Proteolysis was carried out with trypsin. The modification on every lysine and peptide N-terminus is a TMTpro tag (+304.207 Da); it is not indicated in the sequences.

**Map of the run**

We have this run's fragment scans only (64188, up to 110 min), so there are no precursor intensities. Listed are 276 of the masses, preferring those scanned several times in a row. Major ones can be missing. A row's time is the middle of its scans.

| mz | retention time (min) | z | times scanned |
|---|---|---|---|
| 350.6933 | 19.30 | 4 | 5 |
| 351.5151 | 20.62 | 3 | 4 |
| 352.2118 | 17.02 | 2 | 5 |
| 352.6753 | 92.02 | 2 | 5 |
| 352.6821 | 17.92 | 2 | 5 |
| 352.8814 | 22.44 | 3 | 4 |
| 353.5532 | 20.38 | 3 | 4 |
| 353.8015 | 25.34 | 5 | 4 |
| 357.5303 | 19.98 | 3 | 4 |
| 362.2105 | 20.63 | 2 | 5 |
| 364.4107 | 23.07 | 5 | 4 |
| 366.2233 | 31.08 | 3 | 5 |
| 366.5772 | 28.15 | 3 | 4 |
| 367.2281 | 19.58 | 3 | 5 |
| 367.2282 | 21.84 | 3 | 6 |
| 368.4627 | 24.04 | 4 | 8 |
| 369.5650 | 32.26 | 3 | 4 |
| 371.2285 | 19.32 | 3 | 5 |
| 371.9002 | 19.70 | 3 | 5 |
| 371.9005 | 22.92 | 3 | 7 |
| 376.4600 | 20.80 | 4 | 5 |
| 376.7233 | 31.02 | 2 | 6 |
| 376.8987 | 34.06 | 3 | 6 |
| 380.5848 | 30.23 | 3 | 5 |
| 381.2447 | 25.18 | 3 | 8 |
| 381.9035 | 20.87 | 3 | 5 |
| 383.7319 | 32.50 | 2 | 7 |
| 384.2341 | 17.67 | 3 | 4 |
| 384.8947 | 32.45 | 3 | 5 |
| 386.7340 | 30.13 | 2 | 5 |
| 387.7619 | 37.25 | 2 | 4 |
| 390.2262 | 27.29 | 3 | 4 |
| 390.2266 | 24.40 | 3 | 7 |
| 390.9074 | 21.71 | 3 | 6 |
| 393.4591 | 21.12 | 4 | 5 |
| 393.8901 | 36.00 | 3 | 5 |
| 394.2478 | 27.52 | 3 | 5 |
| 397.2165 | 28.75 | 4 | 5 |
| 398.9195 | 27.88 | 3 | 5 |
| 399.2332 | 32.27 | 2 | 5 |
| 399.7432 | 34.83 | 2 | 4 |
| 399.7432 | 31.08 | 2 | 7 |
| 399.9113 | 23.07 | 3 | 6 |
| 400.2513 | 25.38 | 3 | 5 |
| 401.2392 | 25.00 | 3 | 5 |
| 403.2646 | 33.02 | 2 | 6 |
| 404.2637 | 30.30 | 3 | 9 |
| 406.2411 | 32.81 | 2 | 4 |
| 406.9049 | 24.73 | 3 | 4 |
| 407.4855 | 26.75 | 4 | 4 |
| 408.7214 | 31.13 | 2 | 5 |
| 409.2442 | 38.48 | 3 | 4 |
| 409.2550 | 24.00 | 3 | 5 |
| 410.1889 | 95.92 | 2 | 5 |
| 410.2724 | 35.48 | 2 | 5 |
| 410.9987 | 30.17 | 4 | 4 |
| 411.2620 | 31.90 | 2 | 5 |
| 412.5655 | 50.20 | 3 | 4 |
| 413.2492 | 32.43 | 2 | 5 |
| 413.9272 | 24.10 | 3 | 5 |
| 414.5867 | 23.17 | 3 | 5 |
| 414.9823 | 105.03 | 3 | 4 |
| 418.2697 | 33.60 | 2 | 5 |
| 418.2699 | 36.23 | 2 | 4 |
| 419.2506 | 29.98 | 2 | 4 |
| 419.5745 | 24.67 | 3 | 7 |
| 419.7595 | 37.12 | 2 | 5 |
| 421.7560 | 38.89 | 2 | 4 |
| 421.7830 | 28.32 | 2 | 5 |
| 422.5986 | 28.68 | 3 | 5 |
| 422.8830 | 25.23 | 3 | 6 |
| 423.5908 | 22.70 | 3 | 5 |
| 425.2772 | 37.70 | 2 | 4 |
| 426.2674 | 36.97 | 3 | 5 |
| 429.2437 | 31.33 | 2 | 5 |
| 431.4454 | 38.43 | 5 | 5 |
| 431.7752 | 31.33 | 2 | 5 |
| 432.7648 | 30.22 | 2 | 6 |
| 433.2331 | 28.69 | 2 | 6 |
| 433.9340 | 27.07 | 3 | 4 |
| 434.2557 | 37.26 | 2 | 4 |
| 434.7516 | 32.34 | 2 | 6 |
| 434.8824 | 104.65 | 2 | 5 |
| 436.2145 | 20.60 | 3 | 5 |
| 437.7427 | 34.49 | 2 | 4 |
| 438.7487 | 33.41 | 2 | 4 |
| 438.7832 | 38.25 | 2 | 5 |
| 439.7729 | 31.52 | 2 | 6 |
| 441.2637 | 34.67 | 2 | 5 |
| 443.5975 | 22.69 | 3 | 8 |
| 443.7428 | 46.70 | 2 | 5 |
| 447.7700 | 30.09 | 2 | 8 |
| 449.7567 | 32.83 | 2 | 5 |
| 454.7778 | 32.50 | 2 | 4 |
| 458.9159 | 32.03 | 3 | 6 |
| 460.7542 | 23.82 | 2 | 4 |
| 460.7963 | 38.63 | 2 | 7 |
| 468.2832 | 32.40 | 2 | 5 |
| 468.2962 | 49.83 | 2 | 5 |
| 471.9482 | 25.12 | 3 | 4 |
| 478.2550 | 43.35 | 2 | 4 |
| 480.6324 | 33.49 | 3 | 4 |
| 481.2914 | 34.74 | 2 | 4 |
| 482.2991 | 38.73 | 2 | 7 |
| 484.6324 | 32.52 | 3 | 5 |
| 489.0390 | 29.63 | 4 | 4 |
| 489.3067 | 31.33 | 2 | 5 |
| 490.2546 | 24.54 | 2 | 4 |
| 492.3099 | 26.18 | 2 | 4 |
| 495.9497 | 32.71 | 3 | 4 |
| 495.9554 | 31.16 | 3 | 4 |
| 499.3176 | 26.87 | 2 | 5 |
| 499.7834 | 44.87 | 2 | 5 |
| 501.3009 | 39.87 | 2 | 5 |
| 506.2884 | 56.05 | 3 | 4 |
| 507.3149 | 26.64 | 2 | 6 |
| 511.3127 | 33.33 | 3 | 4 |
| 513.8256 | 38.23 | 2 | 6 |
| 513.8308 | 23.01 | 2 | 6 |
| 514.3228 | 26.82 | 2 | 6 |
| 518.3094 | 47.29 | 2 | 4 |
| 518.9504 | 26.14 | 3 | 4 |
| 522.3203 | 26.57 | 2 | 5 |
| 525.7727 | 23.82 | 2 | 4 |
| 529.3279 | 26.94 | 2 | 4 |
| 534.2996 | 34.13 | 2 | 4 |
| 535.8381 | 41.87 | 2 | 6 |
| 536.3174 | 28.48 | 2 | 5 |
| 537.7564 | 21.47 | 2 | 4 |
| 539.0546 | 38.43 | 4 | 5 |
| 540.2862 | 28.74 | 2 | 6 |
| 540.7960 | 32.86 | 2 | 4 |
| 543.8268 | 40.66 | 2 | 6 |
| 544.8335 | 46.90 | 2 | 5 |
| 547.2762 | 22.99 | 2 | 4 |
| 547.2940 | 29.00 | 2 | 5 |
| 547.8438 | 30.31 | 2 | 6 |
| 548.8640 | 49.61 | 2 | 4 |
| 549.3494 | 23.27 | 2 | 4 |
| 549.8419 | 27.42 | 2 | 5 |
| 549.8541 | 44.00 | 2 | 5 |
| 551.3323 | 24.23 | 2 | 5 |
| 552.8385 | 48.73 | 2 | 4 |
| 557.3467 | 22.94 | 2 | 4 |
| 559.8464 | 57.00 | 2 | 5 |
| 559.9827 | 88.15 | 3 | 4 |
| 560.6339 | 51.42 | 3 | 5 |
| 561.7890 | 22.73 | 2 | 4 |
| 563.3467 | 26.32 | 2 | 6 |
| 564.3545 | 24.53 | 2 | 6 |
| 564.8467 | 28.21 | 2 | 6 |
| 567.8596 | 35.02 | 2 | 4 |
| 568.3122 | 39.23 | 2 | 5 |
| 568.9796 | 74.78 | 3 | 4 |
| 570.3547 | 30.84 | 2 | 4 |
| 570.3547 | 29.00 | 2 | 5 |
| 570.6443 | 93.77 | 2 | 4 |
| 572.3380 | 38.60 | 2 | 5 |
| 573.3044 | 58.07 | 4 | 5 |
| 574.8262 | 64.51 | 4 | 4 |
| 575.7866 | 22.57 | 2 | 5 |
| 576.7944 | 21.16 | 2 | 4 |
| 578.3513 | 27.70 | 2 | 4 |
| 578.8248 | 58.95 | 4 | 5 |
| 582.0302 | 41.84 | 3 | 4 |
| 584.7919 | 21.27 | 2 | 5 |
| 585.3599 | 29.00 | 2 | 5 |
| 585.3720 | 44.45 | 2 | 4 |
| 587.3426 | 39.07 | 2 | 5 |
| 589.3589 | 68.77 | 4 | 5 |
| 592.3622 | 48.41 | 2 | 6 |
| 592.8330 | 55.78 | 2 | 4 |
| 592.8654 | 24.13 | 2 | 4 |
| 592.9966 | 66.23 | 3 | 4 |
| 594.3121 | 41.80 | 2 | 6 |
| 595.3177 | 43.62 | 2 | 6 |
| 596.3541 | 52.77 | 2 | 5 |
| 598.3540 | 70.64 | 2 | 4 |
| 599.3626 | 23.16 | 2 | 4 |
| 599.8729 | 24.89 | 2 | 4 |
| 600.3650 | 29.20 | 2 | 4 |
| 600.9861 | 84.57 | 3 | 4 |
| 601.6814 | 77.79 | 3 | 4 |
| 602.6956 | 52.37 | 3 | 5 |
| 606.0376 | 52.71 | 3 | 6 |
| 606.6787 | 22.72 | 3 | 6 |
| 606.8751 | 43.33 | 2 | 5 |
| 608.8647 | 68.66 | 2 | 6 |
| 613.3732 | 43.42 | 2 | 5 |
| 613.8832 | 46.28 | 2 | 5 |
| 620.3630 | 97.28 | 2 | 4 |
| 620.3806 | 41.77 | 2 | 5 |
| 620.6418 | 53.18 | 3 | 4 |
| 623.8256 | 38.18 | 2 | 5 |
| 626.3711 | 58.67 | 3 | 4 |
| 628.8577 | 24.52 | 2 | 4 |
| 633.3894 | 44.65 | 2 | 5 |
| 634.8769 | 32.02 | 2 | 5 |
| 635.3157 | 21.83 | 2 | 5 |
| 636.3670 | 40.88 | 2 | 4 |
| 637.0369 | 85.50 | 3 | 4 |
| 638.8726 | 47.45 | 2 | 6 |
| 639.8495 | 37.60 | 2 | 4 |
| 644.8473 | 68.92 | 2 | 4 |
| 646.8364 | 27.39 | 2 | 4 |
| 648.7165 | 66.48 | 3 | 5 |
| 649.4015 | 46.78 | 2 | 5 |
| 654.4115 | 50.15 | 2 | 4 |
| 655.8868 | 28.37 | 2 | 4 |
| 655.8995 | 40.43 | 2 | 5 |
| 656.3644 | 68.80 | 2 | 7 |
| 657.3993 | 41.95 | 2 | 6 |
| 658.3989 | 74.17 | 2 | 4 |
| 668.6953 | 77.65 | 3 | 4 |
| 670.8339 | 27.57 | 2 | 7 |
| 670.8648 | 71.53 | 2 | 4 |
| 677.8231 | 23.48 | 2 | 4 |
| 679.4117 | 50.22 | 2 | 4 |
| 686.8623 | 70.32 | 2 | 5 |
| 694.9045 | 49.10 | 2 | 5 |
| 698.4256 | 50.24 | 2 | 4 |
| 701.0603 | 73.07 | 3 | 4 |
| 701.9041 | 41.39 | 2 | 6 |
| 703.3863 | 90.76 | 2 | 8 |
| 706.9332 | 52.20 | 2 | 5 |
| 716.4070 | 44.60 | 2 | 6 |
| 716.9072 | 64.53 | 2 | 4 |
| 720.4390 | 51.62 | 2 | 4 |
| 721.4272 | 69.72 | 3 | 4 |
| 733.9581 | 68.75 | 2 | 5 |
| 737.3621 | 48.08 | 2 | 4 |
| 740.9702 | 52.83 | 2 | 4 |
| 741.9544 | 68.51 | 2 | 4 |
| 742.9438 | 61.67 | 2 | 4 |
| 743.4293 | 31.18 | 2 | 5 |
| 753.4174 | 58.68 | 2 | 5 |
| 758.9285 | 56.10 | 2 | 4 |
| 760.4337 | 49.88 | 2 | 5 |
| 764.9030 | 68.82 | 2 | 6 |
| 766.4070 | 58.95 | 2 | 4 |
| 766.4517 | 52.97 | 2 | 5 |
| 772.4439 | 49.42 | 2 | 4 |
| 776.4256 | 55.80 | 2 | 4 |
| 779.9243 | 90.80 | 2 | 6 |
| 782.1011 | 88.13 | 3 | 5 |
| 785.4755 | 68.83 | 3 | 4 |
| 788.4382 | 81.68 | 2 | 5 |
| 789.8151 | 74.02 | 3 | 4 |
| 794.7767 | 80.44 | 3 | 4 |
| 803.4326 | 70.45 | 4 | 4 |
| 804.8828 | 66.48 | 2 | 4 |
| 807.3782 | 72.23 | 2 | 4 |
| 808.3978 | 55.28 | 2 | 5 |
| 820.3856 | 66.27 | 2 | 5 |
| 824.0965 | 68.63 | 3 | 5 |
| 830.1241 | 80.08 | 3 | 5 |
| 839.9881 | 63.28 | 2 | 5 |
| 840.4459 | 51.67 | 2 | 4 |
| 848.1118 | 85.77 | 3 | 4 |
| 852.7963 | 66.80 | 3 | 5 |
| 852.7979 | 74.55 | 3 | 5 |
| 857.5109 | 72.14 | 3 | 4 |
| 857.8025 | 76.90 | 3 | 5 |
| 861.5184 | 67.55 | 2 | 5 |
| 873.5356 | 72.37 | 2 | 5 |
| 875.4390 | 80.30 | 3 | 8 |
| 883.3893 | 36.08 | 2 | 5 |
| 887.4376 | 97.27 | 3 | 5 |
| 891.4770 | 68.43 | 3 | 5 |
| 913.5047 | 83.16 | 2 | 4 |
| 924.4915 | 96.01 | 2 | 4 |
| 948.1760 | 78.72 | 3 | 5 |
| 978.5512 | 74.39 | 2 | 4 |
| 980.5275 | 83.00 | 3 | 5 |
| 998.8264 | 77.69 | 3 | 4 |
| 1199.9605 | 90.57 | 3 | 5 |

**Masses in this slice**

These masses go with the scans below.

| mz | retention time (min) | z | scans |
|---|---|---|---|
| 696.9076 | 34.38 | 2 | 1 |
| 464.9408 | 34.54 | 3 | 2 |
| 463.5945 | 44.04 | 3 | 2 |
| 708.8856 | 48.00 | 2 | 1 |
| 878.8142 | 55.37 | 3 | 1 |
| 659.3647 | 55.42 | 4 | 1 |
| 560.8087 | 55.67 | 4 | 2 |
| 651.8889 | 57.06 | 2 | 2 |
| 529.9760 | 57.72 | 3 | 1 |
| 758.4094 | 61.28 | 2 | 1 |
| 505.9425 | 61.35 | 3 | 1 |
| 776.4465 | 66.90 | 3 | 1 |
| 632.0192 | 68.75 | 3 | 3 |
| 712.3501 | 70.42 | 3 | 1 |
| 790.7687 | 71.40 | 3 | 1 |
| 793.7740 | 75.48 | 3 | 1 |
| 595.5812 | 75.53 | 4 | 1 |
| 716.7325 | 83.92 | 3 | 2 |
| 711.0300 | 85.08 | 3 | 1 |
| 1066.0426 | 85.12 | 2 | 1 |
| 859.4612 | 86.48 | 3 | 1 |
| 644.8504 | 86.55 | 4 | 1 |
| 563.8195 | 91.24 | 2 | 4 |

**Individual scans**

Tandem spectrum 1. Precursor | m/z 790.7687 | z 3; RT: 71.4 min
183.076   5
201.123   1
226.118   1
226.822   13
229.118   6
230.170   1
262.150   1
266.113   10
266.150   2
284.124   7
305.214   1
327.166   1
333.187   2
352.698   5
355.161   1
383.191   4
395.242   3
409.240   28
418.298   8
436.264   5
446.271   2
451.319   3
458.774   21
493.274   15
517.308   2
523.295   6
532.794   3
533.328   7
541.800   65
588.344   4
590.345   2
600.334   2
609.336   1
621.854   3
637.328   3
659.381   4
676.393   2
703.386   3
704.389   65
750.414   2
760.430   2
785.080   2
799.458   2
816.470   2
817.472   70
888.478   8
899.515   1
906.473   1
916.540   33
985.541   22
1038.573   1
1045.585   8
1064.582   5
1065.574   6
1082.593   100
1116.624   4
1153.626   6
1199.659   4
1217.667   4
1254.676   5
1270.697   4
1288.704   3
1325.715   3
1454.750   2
Annotation: [(201.123, "int VE-CO"), (226.118, "int PAG"), (229.118, "int VE"), (262.150, "y2"), (266.150, "int APP"), (305.214, "cleaved tag"), (327.166, "int PAGT"), (333.187, "y3"), (418.298, "b1"), (446.271, "y4"), (493.274, "y11 2+"), (517.308, "y5"), (532.794, "y12-H2O 2+"), (533.328, "b2"), (541.800, "y12 2+"), (588.344, "y6"), (590.345, "b3"), (659.381, "y7"), (676.393, "a4"), (704.389, "b4"), (760.430, "y8"), (799.458, "b5-H2O"), (817.472, "b5"), (899.515, "b6-NH3"), (916.540, "b6"), (985.541, "y11"), (1045.585, "b7"), (1064.582, "y12-H2O"), (1065.574, "y12-NH3"), (1082.593, "y12"), (1116.624, "b8"), (1153.626, "y13"), (1199.659, "b9-H2O"), (1217.667, "b9"), (1254.676, "y14"), (1270.697, "b10-H2O"), (1288.704, "b10"), (1325.715, "y15"), (1454.750, "y16")]
Top candidate: IDGNLVEATAPPAGTAAAIASR (confidence 0.99)

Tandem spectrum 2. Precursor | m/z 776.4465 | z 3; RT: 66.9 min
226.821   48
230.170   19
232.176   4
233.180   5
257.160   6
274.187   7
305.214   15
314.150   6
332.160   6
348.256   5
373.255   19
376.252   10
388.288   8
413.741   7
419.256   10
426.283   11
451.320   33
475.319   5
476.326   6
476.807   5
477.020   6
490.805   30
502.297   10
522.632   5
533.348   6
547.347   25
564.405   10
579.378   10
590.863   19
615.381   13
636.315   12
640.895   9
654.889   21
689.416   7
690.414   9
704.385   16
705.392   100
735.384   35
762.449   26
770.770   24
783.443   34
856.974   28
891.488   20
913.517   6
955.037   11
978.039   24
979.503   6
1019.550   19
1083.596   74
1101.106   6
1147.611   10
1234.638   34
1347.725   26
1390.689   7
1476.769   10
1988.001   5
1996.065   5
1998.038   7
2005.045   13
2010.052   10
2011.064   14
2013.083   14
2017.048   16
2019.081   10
Annotation: [(257.160, "y2-NH3"), (274.187, "y2"), (305.214, "cleaved tag"), (373.255, "y3"), (419.256, "b1"), (426.283, "b2 2+"), (490.805, "b3 2+"), (502.297, "y4"), (547.347, "b4 2+"), (590.863, "b5 2+"), (615.381, "y5"), (654.889, "b6 2+"), (762.449, "y6"), (770.770, "parent-NH3 3+"), (783.443, "b8 2+"), (856.974, "b9 2+"), (891.488, "y7"), (913.517, "b10 2+"), (955.037, "y13 2+"), (978.039, "b11 2+"), (1019.550, "y8"), (1147.611, "y9"), (1234.638, "y10"), (1347.725, "y11"), (1476.769, "y12")]
Top candidate: NKELSQQEFIEVVR (confidence 0.99)

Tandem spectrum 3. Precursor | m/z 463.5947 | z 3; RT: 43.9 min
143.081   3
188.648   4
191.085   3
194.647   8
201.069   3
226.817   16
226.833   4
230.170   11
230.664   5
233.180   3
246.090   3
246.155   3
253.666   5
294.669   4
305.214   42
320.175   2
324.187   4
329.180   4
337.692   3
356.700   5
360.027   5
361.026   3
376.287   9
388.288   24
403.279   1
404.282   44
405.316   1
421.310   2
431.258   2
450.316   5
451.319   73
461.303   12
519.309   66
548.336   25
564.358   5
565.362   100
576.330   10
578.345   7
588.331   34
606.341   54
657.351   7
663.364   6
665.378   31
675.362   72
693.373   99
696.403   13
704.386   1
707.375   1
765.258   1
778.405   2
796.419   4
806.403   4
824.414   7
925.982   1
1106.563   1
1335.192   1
Annotation: [(246.090, "int MN"), (305.214, "cleaved tag"), (376.287, "a1"), (404.282, "b1"), (451.319, "y1"), (519.309, "b2"), (548.336, "y2-NH3"), (565.362, "y2"), (578.345, "a3"), (588.331, "b3-H2O"), (606.341, "b3"), (665.378, "a4"), (675.362, "b4-H2O"), (693.373, "b4"), (696.403, "y3"), (796.419, "a5"), (806.403, "b5-H2O"), (824.414, "b5")]
Top candidate: VDSSMNK (confidence 0.99)

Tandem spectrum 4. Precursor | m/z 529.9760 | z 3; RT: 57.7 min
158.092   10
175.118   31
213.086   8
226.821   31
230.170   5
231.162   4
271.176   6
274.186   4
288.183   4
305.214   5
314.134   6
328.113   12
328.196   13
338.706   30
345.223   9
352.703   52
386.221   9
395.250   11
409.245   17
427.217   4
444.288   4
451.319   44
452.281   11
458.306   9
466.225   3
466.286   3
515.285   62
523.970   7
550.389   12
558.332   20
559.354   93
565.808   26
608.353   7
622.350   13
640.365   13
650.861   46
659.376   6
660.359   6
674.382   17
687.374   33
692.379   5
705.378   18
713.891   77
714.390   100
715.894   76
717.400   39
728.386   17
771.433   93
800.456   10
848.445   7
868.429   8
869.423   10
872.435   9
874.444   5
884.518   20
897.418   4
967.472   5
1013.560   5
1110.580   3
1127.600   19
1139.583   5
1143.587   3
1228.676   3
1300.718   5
Annotation: [(158.092, "y1-NH3"), (175.118, "y1"), (213.086, "int PD"), (231.162, "b1 2+"), (271.176, "y2-NH3"), (288.183, "b2 2+"), (305.214, "cleaved tag"), (314.134, "int PDT"), (328.196, "y3-NH3"), (345.223, "y3"), (352.703, "b3 2+"), (386.221, "y7 2+"), (409.245, "b4 2+"), (427.217, "int LPDT"), (458.306, "y4"), (515.285, "b6 2+"), (523.970, "parent-H2O 3+"), (558.332, "b2-NH3"), (559.354, "y5"), (565.808, "b7 2+"), (622.350, "b8 2+"), (650.861, "b9 2+"), (674.382, "y6"), (687.374, "b3-NH3"), (771.433, "y7"), (800.456, "b4-NH3"), (884.518, "y8"), (1013.560, "y9"), (1110.580, "y10-NH3"), (1127.600, "y10"), (1300.718, "b9")]
Top candidate: RNELPDTLGLR (confidence 0.99)

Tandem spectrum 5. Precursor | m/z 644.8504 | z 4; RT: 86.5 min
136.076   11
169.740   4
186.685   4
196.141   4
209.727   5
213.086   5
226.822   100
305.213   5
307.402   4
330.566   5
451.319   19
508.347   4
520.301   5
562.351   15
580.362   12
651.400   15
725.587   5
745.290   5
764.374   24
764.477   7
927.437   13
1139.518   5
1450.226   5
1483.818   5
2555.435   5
Annotation: [(136.076, "immonium Y"), (213.086, "int PD"), (305.213, "cleaved tag"), (451.319, "y1"), (520.301, "b2"), (562.351, "y2-H2O"), (580.362, "y2"), (651.400, "y3"), (764.374, "b4"), (764.477, "y4"), (927.437, "b5"), (1139.518, "b7")]
Top candidate: NTEDYPDVIYNLAIAEK (confidence 0.99)

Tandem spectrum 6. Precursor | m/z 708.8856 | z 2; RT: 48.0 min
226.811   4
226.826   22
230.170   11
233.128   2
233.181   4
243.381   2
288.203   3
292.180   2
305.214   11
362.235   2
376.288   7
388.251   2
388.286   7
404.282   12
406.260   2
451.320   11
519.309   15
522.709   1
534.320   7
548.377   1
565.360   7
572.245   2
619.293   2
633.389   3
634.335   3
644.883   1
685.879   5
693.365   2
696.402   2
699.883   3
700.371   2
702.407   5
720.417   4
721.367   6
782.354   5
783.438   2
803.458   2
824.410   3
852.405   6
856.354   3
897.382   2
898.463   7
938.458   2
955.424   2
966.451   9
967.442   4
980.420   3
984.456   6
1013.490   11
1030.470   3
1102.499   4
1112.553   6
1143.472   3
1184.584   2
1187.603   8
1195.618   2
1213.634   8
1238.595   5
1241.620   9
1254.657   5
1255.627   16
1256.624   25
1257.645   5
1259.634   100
Against scan 3, this peptide measures about 27.99 Da heavier. Shared peaks include scan 3's b1, b2, y1, y2 and y3. Shifted by that mass: that scan's b3 to 634.335, b4 to 721.367, b5 to 852.405.
Annotation: [(305.214, "cleaved tag"), (376.288, "a1"), (404.282, "b1"), (451.320, "y1"), (519.309, "b2"), (565.360, "y2"), (634.335, "b3"), (696.402, "y3"), (699.883, "parent-H2O 2+"), (700.371, "parent-NH3 2+"), (721.367, "b4"), (783.438, "y4"), (824.410, "a5"), (852.405, "b5"), (898.463, "y5"), (938.458, "a6"), (966.451, "b6"), (1013.490, "y6")]
Top candidate: VDS[Formyl]SMNK (confidence 0.90)

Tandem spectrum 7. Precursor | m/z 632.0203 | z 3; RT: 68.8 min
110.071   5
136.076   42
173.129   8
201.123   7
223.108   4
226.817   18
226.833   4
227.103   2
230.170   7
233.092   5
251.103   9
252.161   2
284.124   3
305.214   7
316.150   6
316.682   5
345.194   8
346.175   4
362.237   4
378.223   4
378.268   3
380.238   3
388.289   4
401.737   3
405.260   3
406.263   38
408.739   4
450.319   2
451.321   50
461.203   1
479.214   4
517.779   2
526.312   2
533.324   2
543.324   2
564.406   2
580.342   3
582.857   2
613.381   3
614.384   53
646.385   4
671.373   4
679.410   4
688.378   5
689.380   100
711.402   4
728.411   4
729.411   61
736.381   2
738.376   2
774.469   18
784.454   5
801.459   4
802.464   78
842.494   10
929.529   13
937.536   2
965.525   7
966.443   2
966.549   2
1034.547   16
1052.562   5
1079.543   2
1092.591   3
Annotation: [(136.076, "immonium Y"), (173.129, "int SI-CO"), (201.123, "int SI"), (223.108, "int YS-CO"), (227.103, "int PE"), (233.092, "int YS-H2O"), (251.103, "int YS"), (284.124, "int PEG"), (305.214, "cleaved tag"), (316.150, "int SID"), (378.268, "a1"), (406.263, "b1"), (451.321, "y1"), (479.214, "int YSID"), (614.384, "y2"), (671.373, "b4-H2O"), (689.380, "b4"), (711.402, "y3-H2O"), (729.411, "y3"), (736.381, "y10-NH3 2+"), (774.469, "a5"), (784.454, "b5-H2O"), (802.464, "b5"), (842.494, "y4"), (929.529, "y5"), (937.536, "a6"), (965.525, "b6"), (1034.547, "b7-H2O"), (1052.562, "b7"), (1092.591, "y6")]
Top candidate: TPEGLYSIDYK (confidence 0.65) or TPEGIYSIDYK (confidence 0.30)
These differ only by I and L, which have the same mass.

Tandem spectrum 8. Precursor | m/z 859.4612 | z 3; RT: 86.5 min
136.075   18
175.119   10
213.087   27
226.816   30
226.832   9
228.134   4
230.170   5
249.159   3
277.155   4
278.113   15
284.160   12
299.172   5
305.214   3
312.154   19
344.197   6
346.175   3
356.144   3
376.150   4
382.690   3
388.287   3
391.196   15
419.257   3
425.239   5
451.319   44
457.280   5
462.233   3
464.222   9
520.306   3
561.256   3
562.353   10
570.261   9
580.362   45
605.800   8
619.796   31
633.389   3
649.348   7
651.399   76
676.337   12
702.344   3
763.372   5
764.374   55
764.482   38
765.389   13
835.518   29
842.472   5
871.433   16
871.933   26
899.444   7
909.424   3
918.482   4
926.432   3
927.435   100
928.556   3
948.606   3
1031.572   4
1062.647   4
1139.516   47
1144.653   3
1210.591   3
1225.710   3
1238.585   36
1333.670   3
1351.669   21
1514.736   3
The same neutral mass as scan 5, in a different charge state and at about the same time. Shared peaks include scan 5's b2, b4, b5, b7, y1, y2, y3 and y4.
Annotation: [(136.075, "immonium Y"), (213.087, "int PD"), (228.134, "int NL"), (249.159, "int IY-CO"), (277.155, "int IY"), (278.113, "int YN"), (299.172, "int NLA"), (305.214, "cleaved tag"), (312.154, "int PDV"), (376.150, "int DYP"), (391.196, "int IYN"), (419.257, "b1"), (425.239, "int PDVI"), (451.319, "y1"), (462.233, "int YNLA"), (520.306, "b2"), (562.353, "y2-H2O"), (580.362, "y2"), (633.389, "y3-H2O"), (649.348, "b3"), (651.399, "y3"), (702.344, "int PDVIYN"), (764.374, "b4"), (764.482, "y4"), (835.518, "y5"), (899.444, "a5"), (909.424, "b5-H2O"), (927.435, "b5"), (948.606, "y6"), (1062.647, "y7"), (1139.516, "b7"), (1210.591, "a8"), (1225.710, "y8"), (1238.585, "b8"), (1333.670, "b9-H2O"), (1351.669, "b9"), (1514.736, "b10")]
Top candidate: NTEDYPDVIYNLAIAEK (confidence 0.99)

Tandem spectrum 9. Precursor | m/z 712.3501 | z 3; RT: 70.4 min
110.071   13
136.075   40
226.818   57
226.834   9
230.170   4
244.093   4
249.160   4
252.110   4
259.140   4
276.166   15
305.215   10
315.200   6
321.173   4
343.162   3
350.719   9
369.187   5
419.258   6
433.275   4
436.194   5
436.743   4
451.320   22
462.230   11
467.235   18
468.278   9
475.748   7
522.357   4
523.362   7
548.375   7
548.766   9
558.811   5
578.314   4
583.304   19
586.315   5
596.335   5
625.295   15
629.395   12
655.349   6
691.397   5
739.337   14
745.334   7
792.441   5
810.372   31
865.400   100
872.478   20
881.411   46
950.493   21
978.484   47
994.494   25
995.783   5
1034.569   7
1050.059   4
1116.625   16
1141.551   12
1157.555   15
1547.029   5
Annotation: [(136.075, "immonium Y"), (259.140, "y2-NH3"), (276.166, "y2"), (305.215, "cleaved tag"), (462.230, "y4"), (468.278, "b1"), (583.304, "b2"), (625.295, "y5"), (739.337, "y6"), (810.372, "y7"), (865.400, "b5"), (881.411, "y8"), (950.493, "a6"), (978.484, "b6"), (994.494, "y9"), (1141.551, "b7"), (1157.555, "y10")]
Top candidate: YDAN[Ammonia-loss]NIYLAANYGETR (confidence 0.35) or YDANN[Ammonia-loss]IYLAANYGETR (confidence 0.35)
The peaks do not settle the modification site.

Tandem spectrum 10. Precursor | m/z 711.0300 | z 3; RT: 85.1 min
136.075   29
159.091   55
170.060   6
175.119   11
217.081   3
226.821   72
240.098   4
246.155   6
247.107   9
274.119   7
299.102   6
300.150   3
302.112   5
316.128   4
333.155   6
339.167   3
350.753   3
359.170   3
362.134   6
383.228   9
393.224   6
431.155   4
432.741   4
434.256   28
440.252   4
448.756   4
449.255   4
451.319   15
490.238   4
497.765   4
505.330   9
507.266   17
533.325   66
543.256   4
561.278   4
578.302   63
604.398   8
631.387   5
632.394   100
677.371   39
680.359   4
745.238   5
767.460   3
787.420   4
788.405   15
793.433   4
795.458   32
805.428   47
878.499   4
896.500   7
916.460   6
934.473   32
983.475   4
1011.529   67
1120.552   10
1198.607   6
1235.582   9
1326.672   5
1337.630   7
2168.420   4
Annotation: [(136.075, "immonium Y"), (159.091, "immonium W"), (175.119, "y1"), (217.081, "int TD"), (246.155, "y2"), (274.119, "int DW-CO"), (302.112, "int DW"), (316.128, "int WE"), (333.155, "int ANF"), (393.224, "y3"), (431.155, "int DWE"), (434.256, "b1"), (490.238, "y4-NH3"), (505.330, "a2"), (507.266, "y4"), (533.325, "b2"), (543.256, "int WEQV"), (561.278, "y5-NH3"), (578.302, "y5"), (604.398, "a3"), (632.394, "b3"), (677.371, "y6"), (767.460, "a4"), (788.405, "y7-NH3"), (795.458, "b4"), (805.428, "y7"), (878.499, "b5-H2O"), (896.500, "b5"), (916.460, "y8-H2O"), (934.473, "y8"), (1011.529, "b6"), (1120.552, "y9"), (1235.582, "y10")]
Top candidate: EVVYTDWEQVANFAR (confidence 0.99)

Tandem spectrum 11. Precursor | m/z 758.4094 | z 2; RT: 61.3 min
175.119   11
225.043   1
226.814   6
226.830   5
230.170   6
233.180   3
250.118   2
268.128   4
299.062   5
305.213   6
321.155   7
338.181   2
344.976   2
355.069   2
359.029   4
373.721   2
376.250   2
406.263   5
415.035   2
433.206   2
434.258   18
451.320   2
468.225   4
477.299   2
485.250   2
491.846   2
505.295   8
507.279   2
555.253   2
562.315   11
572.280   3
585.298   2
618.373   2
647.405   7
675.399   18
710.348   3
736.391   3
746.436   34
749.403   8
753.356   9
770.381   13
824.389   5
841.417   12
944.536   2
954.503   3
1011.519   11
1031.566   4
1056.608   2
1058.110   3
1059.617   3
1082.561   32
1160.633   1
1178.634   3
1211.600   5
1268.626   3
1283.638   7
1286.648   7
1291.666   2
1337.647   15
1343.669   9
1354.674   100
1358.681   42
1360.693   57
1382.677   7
Annotation: [(175.119, "y1"), (305.213, "cleaved tag"), (321.155, "y2-NH3"), (338.181, "y2"), (406.263, "a1"), (433.206, "int PTSF"), (434.258, "b1"), (468.225, "y3-NH3"), (477.299, "a2"), (485.250, "y3"), (505.295, "b2"), (555.253, "y4-NH3"), (562.315, "b3"), (572.280, "y4"), (647.405, "a4"), (675.399, "b4"), (746.436, "b5"), (749.403, "parent-H2O 2+"), (753.356, "y6-NH3"), (770.381, "y6"), (824.389, "y7-NH3"), (841.417, "y7"), (944.536, "b7"), (954.503, "y8"), (1011.519, "y9"), (1031.566, "b8"), (1082.561, "y10"), (1160.633, "b9-H2O"), (1178.634, "b9")]
Top candidate: EAGIAPTSFYR (confidence 0.99)

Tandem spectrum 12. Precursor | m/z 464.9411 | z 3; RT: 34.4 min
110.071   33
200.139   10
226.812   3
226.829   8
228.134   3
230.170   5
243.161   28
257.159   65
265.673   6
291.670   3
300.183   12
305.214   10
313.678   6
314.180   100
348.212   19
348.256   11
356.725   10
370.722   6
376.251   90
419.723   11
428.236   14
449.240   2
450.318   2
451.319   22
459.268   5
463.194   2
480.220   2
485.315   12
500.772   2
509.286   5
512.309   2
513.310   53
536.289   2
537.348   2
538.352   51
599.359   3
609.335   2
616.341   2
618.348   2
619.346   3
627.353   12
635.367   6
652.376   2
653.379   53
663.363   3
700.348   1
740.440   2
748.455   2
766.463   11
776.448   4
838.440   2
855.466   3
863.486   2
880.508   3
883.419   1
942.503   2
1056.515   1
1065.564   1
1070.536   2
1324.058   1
Annotation: [(110.071, "immonium H"), (200.139, "int NL-CO"), (228.134, "int NL"), (257.159, "b2 2+"), (305.214, "cleaved tag"), (314.180, "b3 2+"), (348.256, "a1"), (370.722, "b4 2+"), (376.251, "b1"), (419.723, "b5-NH3 2+"), (428.236, "b5 2+"), (451.319, "y1"), (459.268, "parent-NH3 3+"), (480.220, "int HNLD"), (485.315, "a2"), (500.772, "y6-NH3 2+"), (509.286, "y6 2+"), (513.310, "b2"), (538.352, "y2"), (599.359, "a3"), (627.353, "b3"), (635.367, "y3-H2O"), (653.379, "y3"), (740.440, "b4"), (748.455, "y4-H2O"), (766.463, "y4"), (838.440, "b5-NH3"), (855.466, "b5"), (863.486, "y5-NH3"), (880.508, "y5"), (942.503, "b6")]
Top candidate: AHNLDSK (confidence 0.99)

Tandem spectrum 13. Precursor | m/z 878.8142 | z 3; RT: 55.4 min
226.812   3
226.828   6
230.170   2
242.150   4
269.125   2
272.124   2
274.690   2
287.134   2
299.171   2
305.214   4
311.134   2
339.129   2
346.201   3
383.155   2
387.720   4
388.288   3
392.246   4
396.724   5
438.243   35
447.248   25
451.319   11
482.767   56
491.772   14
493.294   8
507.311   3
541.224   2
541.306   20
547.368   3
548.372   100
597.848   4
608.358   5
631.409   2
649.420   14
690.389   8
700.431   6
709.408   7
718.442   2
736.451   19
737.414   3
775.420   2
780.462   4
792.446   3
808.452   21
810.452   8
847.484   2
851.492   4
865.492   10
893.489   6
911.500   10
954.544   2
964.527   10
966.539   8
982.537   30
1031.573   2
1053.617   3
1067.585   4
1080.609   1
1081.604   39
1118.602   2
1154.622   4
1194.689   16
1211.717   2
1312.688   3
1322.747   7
Annotation: [(242.150, "int LQ"), (269.125, "int QGT-H2O"), (274.690, "y2 2+"), (287.134, "int QGT"), (299.171, "int LQG"), (305.214, "cleaved tag"), (451.319, "y1"), (507.311, "b2"), (548.372, "y2"), (608.358, "b3"), (631.409, "y3-H2O"), (649.420, "y3"), (709.408, "b4"), (718.442, "y4-H2O"), (736.451, "y4"), (792.446, "b5-H2O"), (810.452, "b5"), (847.484, "y5-H2O"), (865.492, "y5"), (893.489, "b6-H2O"), (911.500, "b6"), (954.544, "a7"), (964.527, "b7-H2O"), (966.539, "y6"), (982.537, "b7"), (1053.617, "a8"), (1067.585, "y7"), (1081.604, "b8"), (1154.622, "y8"), (1194.689, "b9"), (1312.688, "y10"), (1322.747, "b10")]
Top candidate: TTTTTTAVLQGTSTTESTPK (confidence 0.99)

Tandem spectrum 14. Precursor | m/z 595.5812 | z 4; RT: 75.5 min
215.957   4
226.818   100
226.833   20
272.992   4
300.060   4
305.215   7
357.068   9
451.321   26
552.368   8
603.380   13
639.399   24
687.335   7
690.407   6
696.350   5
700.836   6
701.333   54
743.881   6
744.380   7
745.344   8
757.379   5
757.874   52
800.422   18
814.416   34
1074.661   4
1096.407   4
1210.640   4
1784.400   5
Annotation: [(305.215, "cleaved tag"), (451.321, "y1"), (552.368, "y2"), (639.399, "y3"), (696.350, "b3"), (701.333, "b9 2+"), (757.874, "b10 2+"), (814.416, "b11 2+")]
Top candidate: EDFAAYRDELIISTK (confidence 0.99)

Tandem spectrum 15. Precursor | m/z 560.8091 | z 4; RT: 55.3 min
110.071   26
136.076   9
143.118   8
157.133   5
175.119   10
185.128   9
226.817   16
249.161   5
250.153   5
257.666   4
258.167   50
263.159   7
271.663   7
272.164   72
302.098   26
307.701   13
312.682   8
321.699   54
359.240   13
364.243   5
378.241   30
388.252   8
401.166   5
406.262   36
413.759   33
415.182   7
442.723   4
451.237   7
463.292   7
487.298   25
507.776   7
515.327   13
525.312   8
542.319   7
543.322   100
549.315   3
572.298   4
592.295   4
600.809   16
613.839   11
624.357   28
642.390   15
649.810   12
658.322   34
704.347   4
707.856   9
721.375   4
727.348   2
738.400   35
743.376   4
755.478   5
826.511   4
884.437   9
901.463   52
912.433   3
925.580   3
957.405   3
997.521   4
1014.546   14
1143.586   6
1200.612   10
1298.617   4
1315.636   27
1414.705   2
Annotation: [(110.071, "immonium H"), (136.076, "immonium Y"), (157.133, "int LA-CO"), (175.119, "y1"), (185.128, "int LA"), (263.159, "b2-H2O 2+"), (272.164, "b2 2+"), (302.098, "int N[Deamidated]GE"), (312.682, "y5 2+"), (321.699, "b3 2+"), (359.240, "y3"), (378.241, "b4 2+"), (401.166, "int VN[Deamidated]GE"), (406.262, "b1"), (413.759, "b5 2+"), (415.182, "int N[Deamidated]GEI"), (442.723, "y7-NH3 2+"), (451.237, "y7 2+"), (463.292, "b6 2+"), (487.298, "y4"), (507.776, "y8 2+"), (515.327, "a2"), (525.312, "b2-H2O"), (543.322, "b2"), (549.315, "b8 2+"), (572.298, "y9 2+"), (592.295, "y10-NH3 2+"), (600.809, "y10 2+"), (613.839, "b9 2+"), (624.357, "y5"), (642.390, "b3"), (649.810, "y11-NH3 2+"), (658.322, "y11 2+"), (707.856, "y12 2+"), (721.375, "y6-NH3"), (738.400, "y6"), (743.376, "y13 2+"), (755.478, "b4"), (826.511, "b5"), (884.437, "y7-NH3"), (901.463, "y7"), (925.580, "b6"), (997.521, "y8-NH3"), (1014.546, "y8"), (1143.586, "y9"), (1200.612, "y10"), (1298.617, "y11-NH3"), (1315.636, "y11"), (1414.705, "y12")]
Top candidate: THVLAVN[Deamidated]GEIYNHQALR (confidence 0.99)

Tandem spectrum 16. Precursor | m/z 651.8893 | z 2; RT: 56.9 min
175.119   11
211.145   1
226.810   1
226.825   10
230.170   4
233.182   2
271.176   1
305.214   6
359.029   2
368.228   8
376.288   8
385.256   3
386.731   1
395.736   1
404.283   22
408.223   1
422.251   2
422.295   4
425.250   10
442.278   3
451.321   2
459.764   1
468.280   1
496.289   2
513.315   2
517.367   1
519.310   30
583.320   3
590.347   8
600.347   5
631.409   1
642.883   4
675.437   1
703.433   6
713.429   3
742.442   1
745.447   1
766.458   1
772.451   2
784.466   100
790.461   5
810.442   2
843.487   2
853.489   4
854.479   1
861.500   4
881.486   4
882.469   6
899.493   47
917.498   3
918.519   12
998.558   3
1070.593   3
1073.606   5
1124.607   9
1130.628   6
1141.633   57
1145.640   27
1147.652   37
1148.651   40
Annotation: [(175.119, "y1"), (211.145, "int PI"), (271.176, "y2-NH3"), (305.214, "cleaved tag"), (368.228, "y3-NH3"), (376.288, "a1"), (385.256, "y3"), (404.283, "b1"), (425.250, "y4-NH3"), (442.278, "y4"), (496.289, "y5-NH3"), (513.315, "y5"), (519.310, "b2"), (583.320, "y6-NH3"), (590.347, "b3"), (600.347, "y6"), (642.883, "parent-H2O 2+"), (675.437, "a4"), (703.433, "b4"), (713.429, "y7"), (766.458, "y8-H2O"), (772.451, "b5-H2O"), (784.466, "y8"), (790.461, "b5"), (843.487, "b6-H2O"), (861.500, "b6"), (881.486, "y9-H2O"), (882.469, "y9-NH3"), (899.493, "y9"), (918.519, "b7"), (998.558, "b8-NH3")]
Top candidate: VN[Deamidated]AISAGPIR (confidence 0.99)

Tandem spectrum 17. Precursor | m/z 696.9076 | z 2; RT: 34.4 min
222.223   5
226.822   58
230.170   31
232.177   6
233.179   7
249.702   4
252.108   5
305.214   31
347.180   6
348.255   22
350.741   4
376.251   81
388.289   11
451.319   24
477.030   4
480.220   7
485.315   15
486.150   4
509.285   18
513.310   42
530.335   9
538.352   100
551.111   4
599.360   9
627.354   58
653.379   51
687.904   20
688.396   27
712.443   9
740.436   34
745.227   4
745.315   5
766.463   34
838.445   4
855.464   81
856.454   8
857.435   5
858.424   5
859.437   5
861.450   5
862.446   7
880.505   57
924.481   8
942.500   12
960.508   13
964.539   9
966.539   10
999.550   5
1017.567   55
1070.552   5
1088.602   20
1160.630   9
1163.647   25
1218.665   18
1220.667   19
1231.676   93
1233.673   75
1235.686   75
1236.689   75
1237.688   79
The same neutral mass as scan 12, at another charge and at about the same time. The peaks in common include that scan's b5, b6, y1, y2, y3, y4, y5 and y6 2+.
Annotation: [(252.108, "int HN"), (305.214, "cleaved tag"), (348.255, "a1"), (376.251, "b1"), (451.319, "y1"), (480.220, "int HNLD"), (485.315, "a2"), (509.285, "y6 2+"), (513.310, "b2"), (538.352, "y2"), (599.360, "a3"), (627.354, "b3"), (653.379, "y3"), (687.904, "parent-H2O 2+"), (688.396, "parent-NH3 2+"), (712.443, "a4"), (740.436, "b4"), (766.463, "y4"), (838.445, "b5-NH3"), (855.464, "b5"), (880.505, "y5"), (924.481, "b6-H2O"), (942.500, "b6"), (999.550, "y6-H2O"), (1017.567, "y6")]
Top candidate: AHNLDSK (confidence 0.99)

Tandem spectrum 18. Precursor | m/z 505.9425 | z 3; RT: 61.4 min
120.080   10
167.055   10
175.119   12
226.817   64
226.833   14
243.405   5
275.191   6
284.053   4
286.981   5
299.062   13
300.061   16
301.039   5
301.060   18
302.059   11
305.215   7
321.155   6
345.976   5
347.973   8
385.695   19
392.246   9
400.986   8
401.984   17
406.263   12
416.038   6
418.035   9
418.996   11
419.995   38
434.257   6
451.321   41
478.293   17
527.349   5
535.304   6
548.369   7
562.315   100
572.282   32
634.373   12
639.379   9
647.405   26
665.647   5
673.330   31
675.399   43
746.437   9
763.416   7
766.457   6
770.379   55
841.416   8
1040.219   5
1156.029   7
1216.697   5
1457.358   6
Same neutral mass as scan 11, in a different charge state and at about the same time. The peaks in common include that scan's b1, b3, b4, b5, y1, y4, y6 and y7.
Annotation: [(120.080, "immonium F"), (175.119, "y1"), (305.215, "cleaved tag"), (321.155, "y2-NH3"), (385.695, "y6 2+"), (406.263, "a1"), (434.257, "b1"), (562.315, "b3"), (572.282, "y4"), (647.405, "a4"), (673.330, "y5"), (675.399, "b4"), (746.437, "b5"), (770.379, "y6"), (841.416, "y7")]
Top candidate: EAGIAPTSFYR (confidence 0.99)

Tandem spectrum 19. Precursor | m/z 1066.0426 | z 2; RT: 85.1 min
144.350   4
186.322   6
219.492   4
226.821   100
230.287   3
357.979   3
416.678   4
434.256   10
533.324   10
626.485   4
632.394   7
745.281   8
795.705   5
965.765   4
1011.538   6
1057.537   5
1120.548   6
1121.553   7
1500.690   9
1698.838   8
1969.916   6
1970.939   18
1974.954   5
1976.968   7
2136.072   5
Same neutral mass as scan 10, at another charge and at about the same time. Shared peaks include that scan's b1, b2, b3, b6 and y9.
Annotation: [(434.256, "b1"), (533.324, "b2"), (632.394, "b3"), (1011.538, "b6"), (1057.537, "parent-NH3 2+"), (1120.548, "y9"), (1121.553, "y9 13C")]
Top candidate: EVVYTDWEQVANFAR (confidence 0.90)

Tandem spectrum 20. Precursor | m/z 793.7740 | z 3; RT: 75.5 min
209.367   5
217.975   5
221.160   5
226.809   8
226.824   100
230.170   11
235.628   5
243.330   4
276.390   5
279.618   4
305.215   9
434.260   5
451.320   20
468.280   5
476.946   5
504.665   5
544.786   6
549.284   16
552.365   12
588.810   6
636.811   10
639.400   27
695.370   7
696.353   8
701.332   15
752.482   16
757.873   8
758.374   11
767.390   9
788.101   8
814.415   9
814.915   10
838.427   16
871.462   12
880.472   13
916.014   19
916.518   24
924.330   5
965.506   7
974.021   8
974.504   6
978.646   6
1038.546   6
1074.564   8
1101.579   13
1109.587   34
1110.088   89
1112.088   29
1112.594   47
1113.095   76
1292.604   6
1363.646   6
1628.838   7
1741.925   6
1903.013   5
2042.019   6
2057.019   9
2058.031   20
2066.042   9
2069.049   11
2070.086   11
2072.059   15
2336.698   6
Same neutral mass as scan 14, at another charge and at about the same time. The peaks in common include that scan's b3, b9 2+, b10 2+, b11 2+, y1, y2 and y3.
Annotation: [(305.215, "cleaved tag"), (434.260, "b1"), (451.320, "y1"), (549.284, "b2"), (552.365, "y2"), (636.811, "b8 2+"), (639.400, "y3"), (696.353, "b3"), (701.332, "b9 2+"), (752.482, "y4"), (757.873, "b10 2+"), (758.374, "b10 2+ 13C"), (767.390, "b4"), (788.101, "parent-NH3 3+"), (814.415, "b11 2+"), (814.915, "b11 2+ 13C"), (838.427, "b5"), (916.014, "y13 2+"), (916.518, "y13 2+ 13C"), (978.646, "y6")]
Top candidate: EDFAAYRDELIISTK (confidence 0.99)

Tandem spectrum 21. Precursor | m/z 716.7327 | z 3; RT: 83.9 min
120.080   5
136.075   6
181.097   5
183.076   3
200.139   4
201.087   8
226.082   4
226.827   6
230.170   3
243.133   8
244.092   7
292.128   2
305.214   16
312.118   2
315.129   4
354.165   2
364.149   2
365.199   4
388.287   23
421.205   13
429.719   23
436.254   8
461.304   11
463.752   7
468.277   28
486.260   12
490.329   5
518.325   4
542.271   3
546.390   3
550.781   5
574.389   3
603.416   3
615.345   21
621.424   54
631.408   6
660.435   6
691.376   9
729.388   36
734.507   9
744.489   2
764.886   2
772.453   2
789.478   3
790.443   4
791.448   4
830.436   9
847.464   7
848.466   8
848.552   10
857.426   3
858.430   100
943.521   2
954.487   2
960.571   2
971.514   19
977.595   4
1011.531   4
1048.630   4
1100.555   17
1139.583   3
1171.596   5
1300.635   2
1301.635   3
Annotation: [(120.080, "immonium F"), (136.075, "immonium Y"), (183.076, "int EA-H2O"), (201.087, "int EA"), (226.082, "int NE-H2O"), (243.133, "int EL"), (244.092, "int NE"), (305.214, "cleaved tag"), (315.129, "int AEN"), (468.277, "b1"), (490.329, "int KG"), (546.390, "int IK"), (603.416, "y3-H2O"), (615.345, "b2"), (621.424, "y3"), (660.435, "int NIK"), (729.388, "b3"), (734.507, "y4"), (789.478, "int ENIK"), (830.436, "a4"), (848.552, "y5"), (858.430, "b4"), (943.521, "a5"), (954.487, "b5-NH3"), (960.571, "y6-NH3"), (971.514, "b5"), (977.595, "y6"), (1048.630, "y7"), (1100.555, "b6"), (1171.596, "b7"), (1300.635, "b8"), (1301.635, "b8 13C")]
Top candidate: YFNELEAENIKGL (confidence 0.99)

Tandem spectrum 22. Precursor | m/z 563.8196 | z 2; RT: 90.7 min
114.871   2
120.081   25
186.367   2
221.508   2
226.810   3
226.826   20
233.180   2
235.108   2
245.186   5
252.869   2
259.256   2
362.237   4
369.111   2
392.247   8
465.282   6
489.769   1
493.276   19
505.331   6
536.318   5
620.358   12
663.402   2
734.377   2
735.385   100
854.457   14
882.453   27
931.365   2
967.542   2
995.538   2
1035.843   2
Annotation: [(120.081, "immonium F"), (245.186, "y2"), (392.247, "b1"), (505.331, "b2"), (620.358, "b3"), (735.385, "b4"), (854.457, "a5"), (882.453, "b5"), (967.542, "a6"), (995.538, "b6")]
Top candidate: SLDDFLI (confidence 0.98)

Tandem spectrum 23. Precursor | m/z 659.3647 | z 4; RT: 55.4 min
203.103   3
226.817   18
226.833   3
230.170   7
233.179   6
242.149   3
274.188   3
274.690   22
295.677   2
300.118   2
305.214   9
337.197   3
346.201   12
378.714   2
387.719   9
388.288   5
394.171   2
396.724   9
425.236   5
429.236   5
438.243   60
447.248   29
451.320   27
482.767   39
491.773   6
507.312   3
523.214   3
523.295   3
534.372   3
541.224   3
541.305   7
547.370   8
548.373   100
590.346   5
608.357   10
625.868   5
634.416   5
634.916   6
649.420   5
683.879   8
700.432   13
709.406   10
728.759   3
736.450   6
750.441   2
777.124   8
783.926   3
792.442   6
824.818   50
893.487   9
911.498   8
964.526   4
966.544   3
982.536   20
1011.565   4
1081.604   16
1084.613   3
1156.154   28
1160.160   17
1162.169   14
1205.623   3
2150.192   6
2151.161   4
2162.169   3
Same neutral mass as scan 13, at another charge and at about the same time. Shared peaks include scan 13's b7, b8, y1, y2, y2 2+, y3, y4 and y6.
Annotation: [(274.690, "y2 2+"), (305.214, "cleaved tag"), (451.320, "y1"), (507.312, "b2"), (548.373, "y2"), (590.346, "b3-H2O"), (608.357, "b3"), (649.420, "y3"), (709.406, "b4"), (736.450, "y4"), (792.442, "b5-H2O"), (893.487, "b6-H2O"), (911.498, "b6"), (964.526, "b7-H2O"), (966.544, "y6"), (982.536, "b7"), (1081.604, "b8")]
Top candidate: TTTTTTAVLQGTSTTESTPK (confidence 0.99)

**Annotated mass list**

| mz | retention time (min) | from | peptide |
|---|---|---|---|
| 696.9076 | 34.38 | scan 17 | AHNLDSK |
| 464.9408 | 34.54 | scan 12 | AHNLDSK |
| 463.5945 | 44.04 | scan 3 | VDSSMNK |
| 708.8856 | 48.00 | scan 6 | VDS[Formyl]SMNK |
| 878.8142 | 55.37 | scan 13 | TTTTTTAVLQGTSTTESTPK |
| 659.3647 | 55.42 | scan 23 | TTTTTTAVLQGTSTTESTPK |
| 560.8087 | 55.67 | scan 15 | THVLAVN[Deamidated]GEIYNHQALR |
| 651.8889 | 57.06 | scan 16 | VN[Deamidated]AISAGPIR |
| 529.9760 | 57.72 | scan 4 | RNELPDTLGLR |
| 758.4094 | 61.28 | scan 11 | EAGIAPTSFYR |
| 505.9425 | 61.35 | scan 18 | EAGIAPTSFYR |
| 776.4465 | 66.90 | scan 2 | NKELSQQEFIEVVR |
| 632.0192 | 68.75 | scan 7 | TPEGLYSIDYK (I or L uncertain) |
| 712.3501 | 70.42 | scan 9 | YDAN[Ammonia-loss]NIYLAANYGETR (only a guess) |
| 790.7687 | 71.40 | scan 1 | IDGNLVEATAPPAGTAAAIASR |
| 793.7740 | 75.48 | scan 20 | EDFAAYRDELIISTK |
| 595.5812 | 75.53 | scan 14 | EDFAAYRDELIISTK |
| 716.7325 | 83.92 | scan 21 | YFNELEAENIKGL |
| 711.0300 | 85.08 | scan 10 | EVVYTDWEQVANFAR |
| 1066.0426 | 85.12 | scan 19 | EVVYTDWEQVANFAR |
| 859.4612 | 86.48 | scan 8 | NTEDYPDVIYNLAIAEK |
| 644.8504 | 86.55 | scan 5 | NTEDYPDVIYNLAIAEK |
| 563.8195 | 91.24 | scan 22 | SLDDFLI |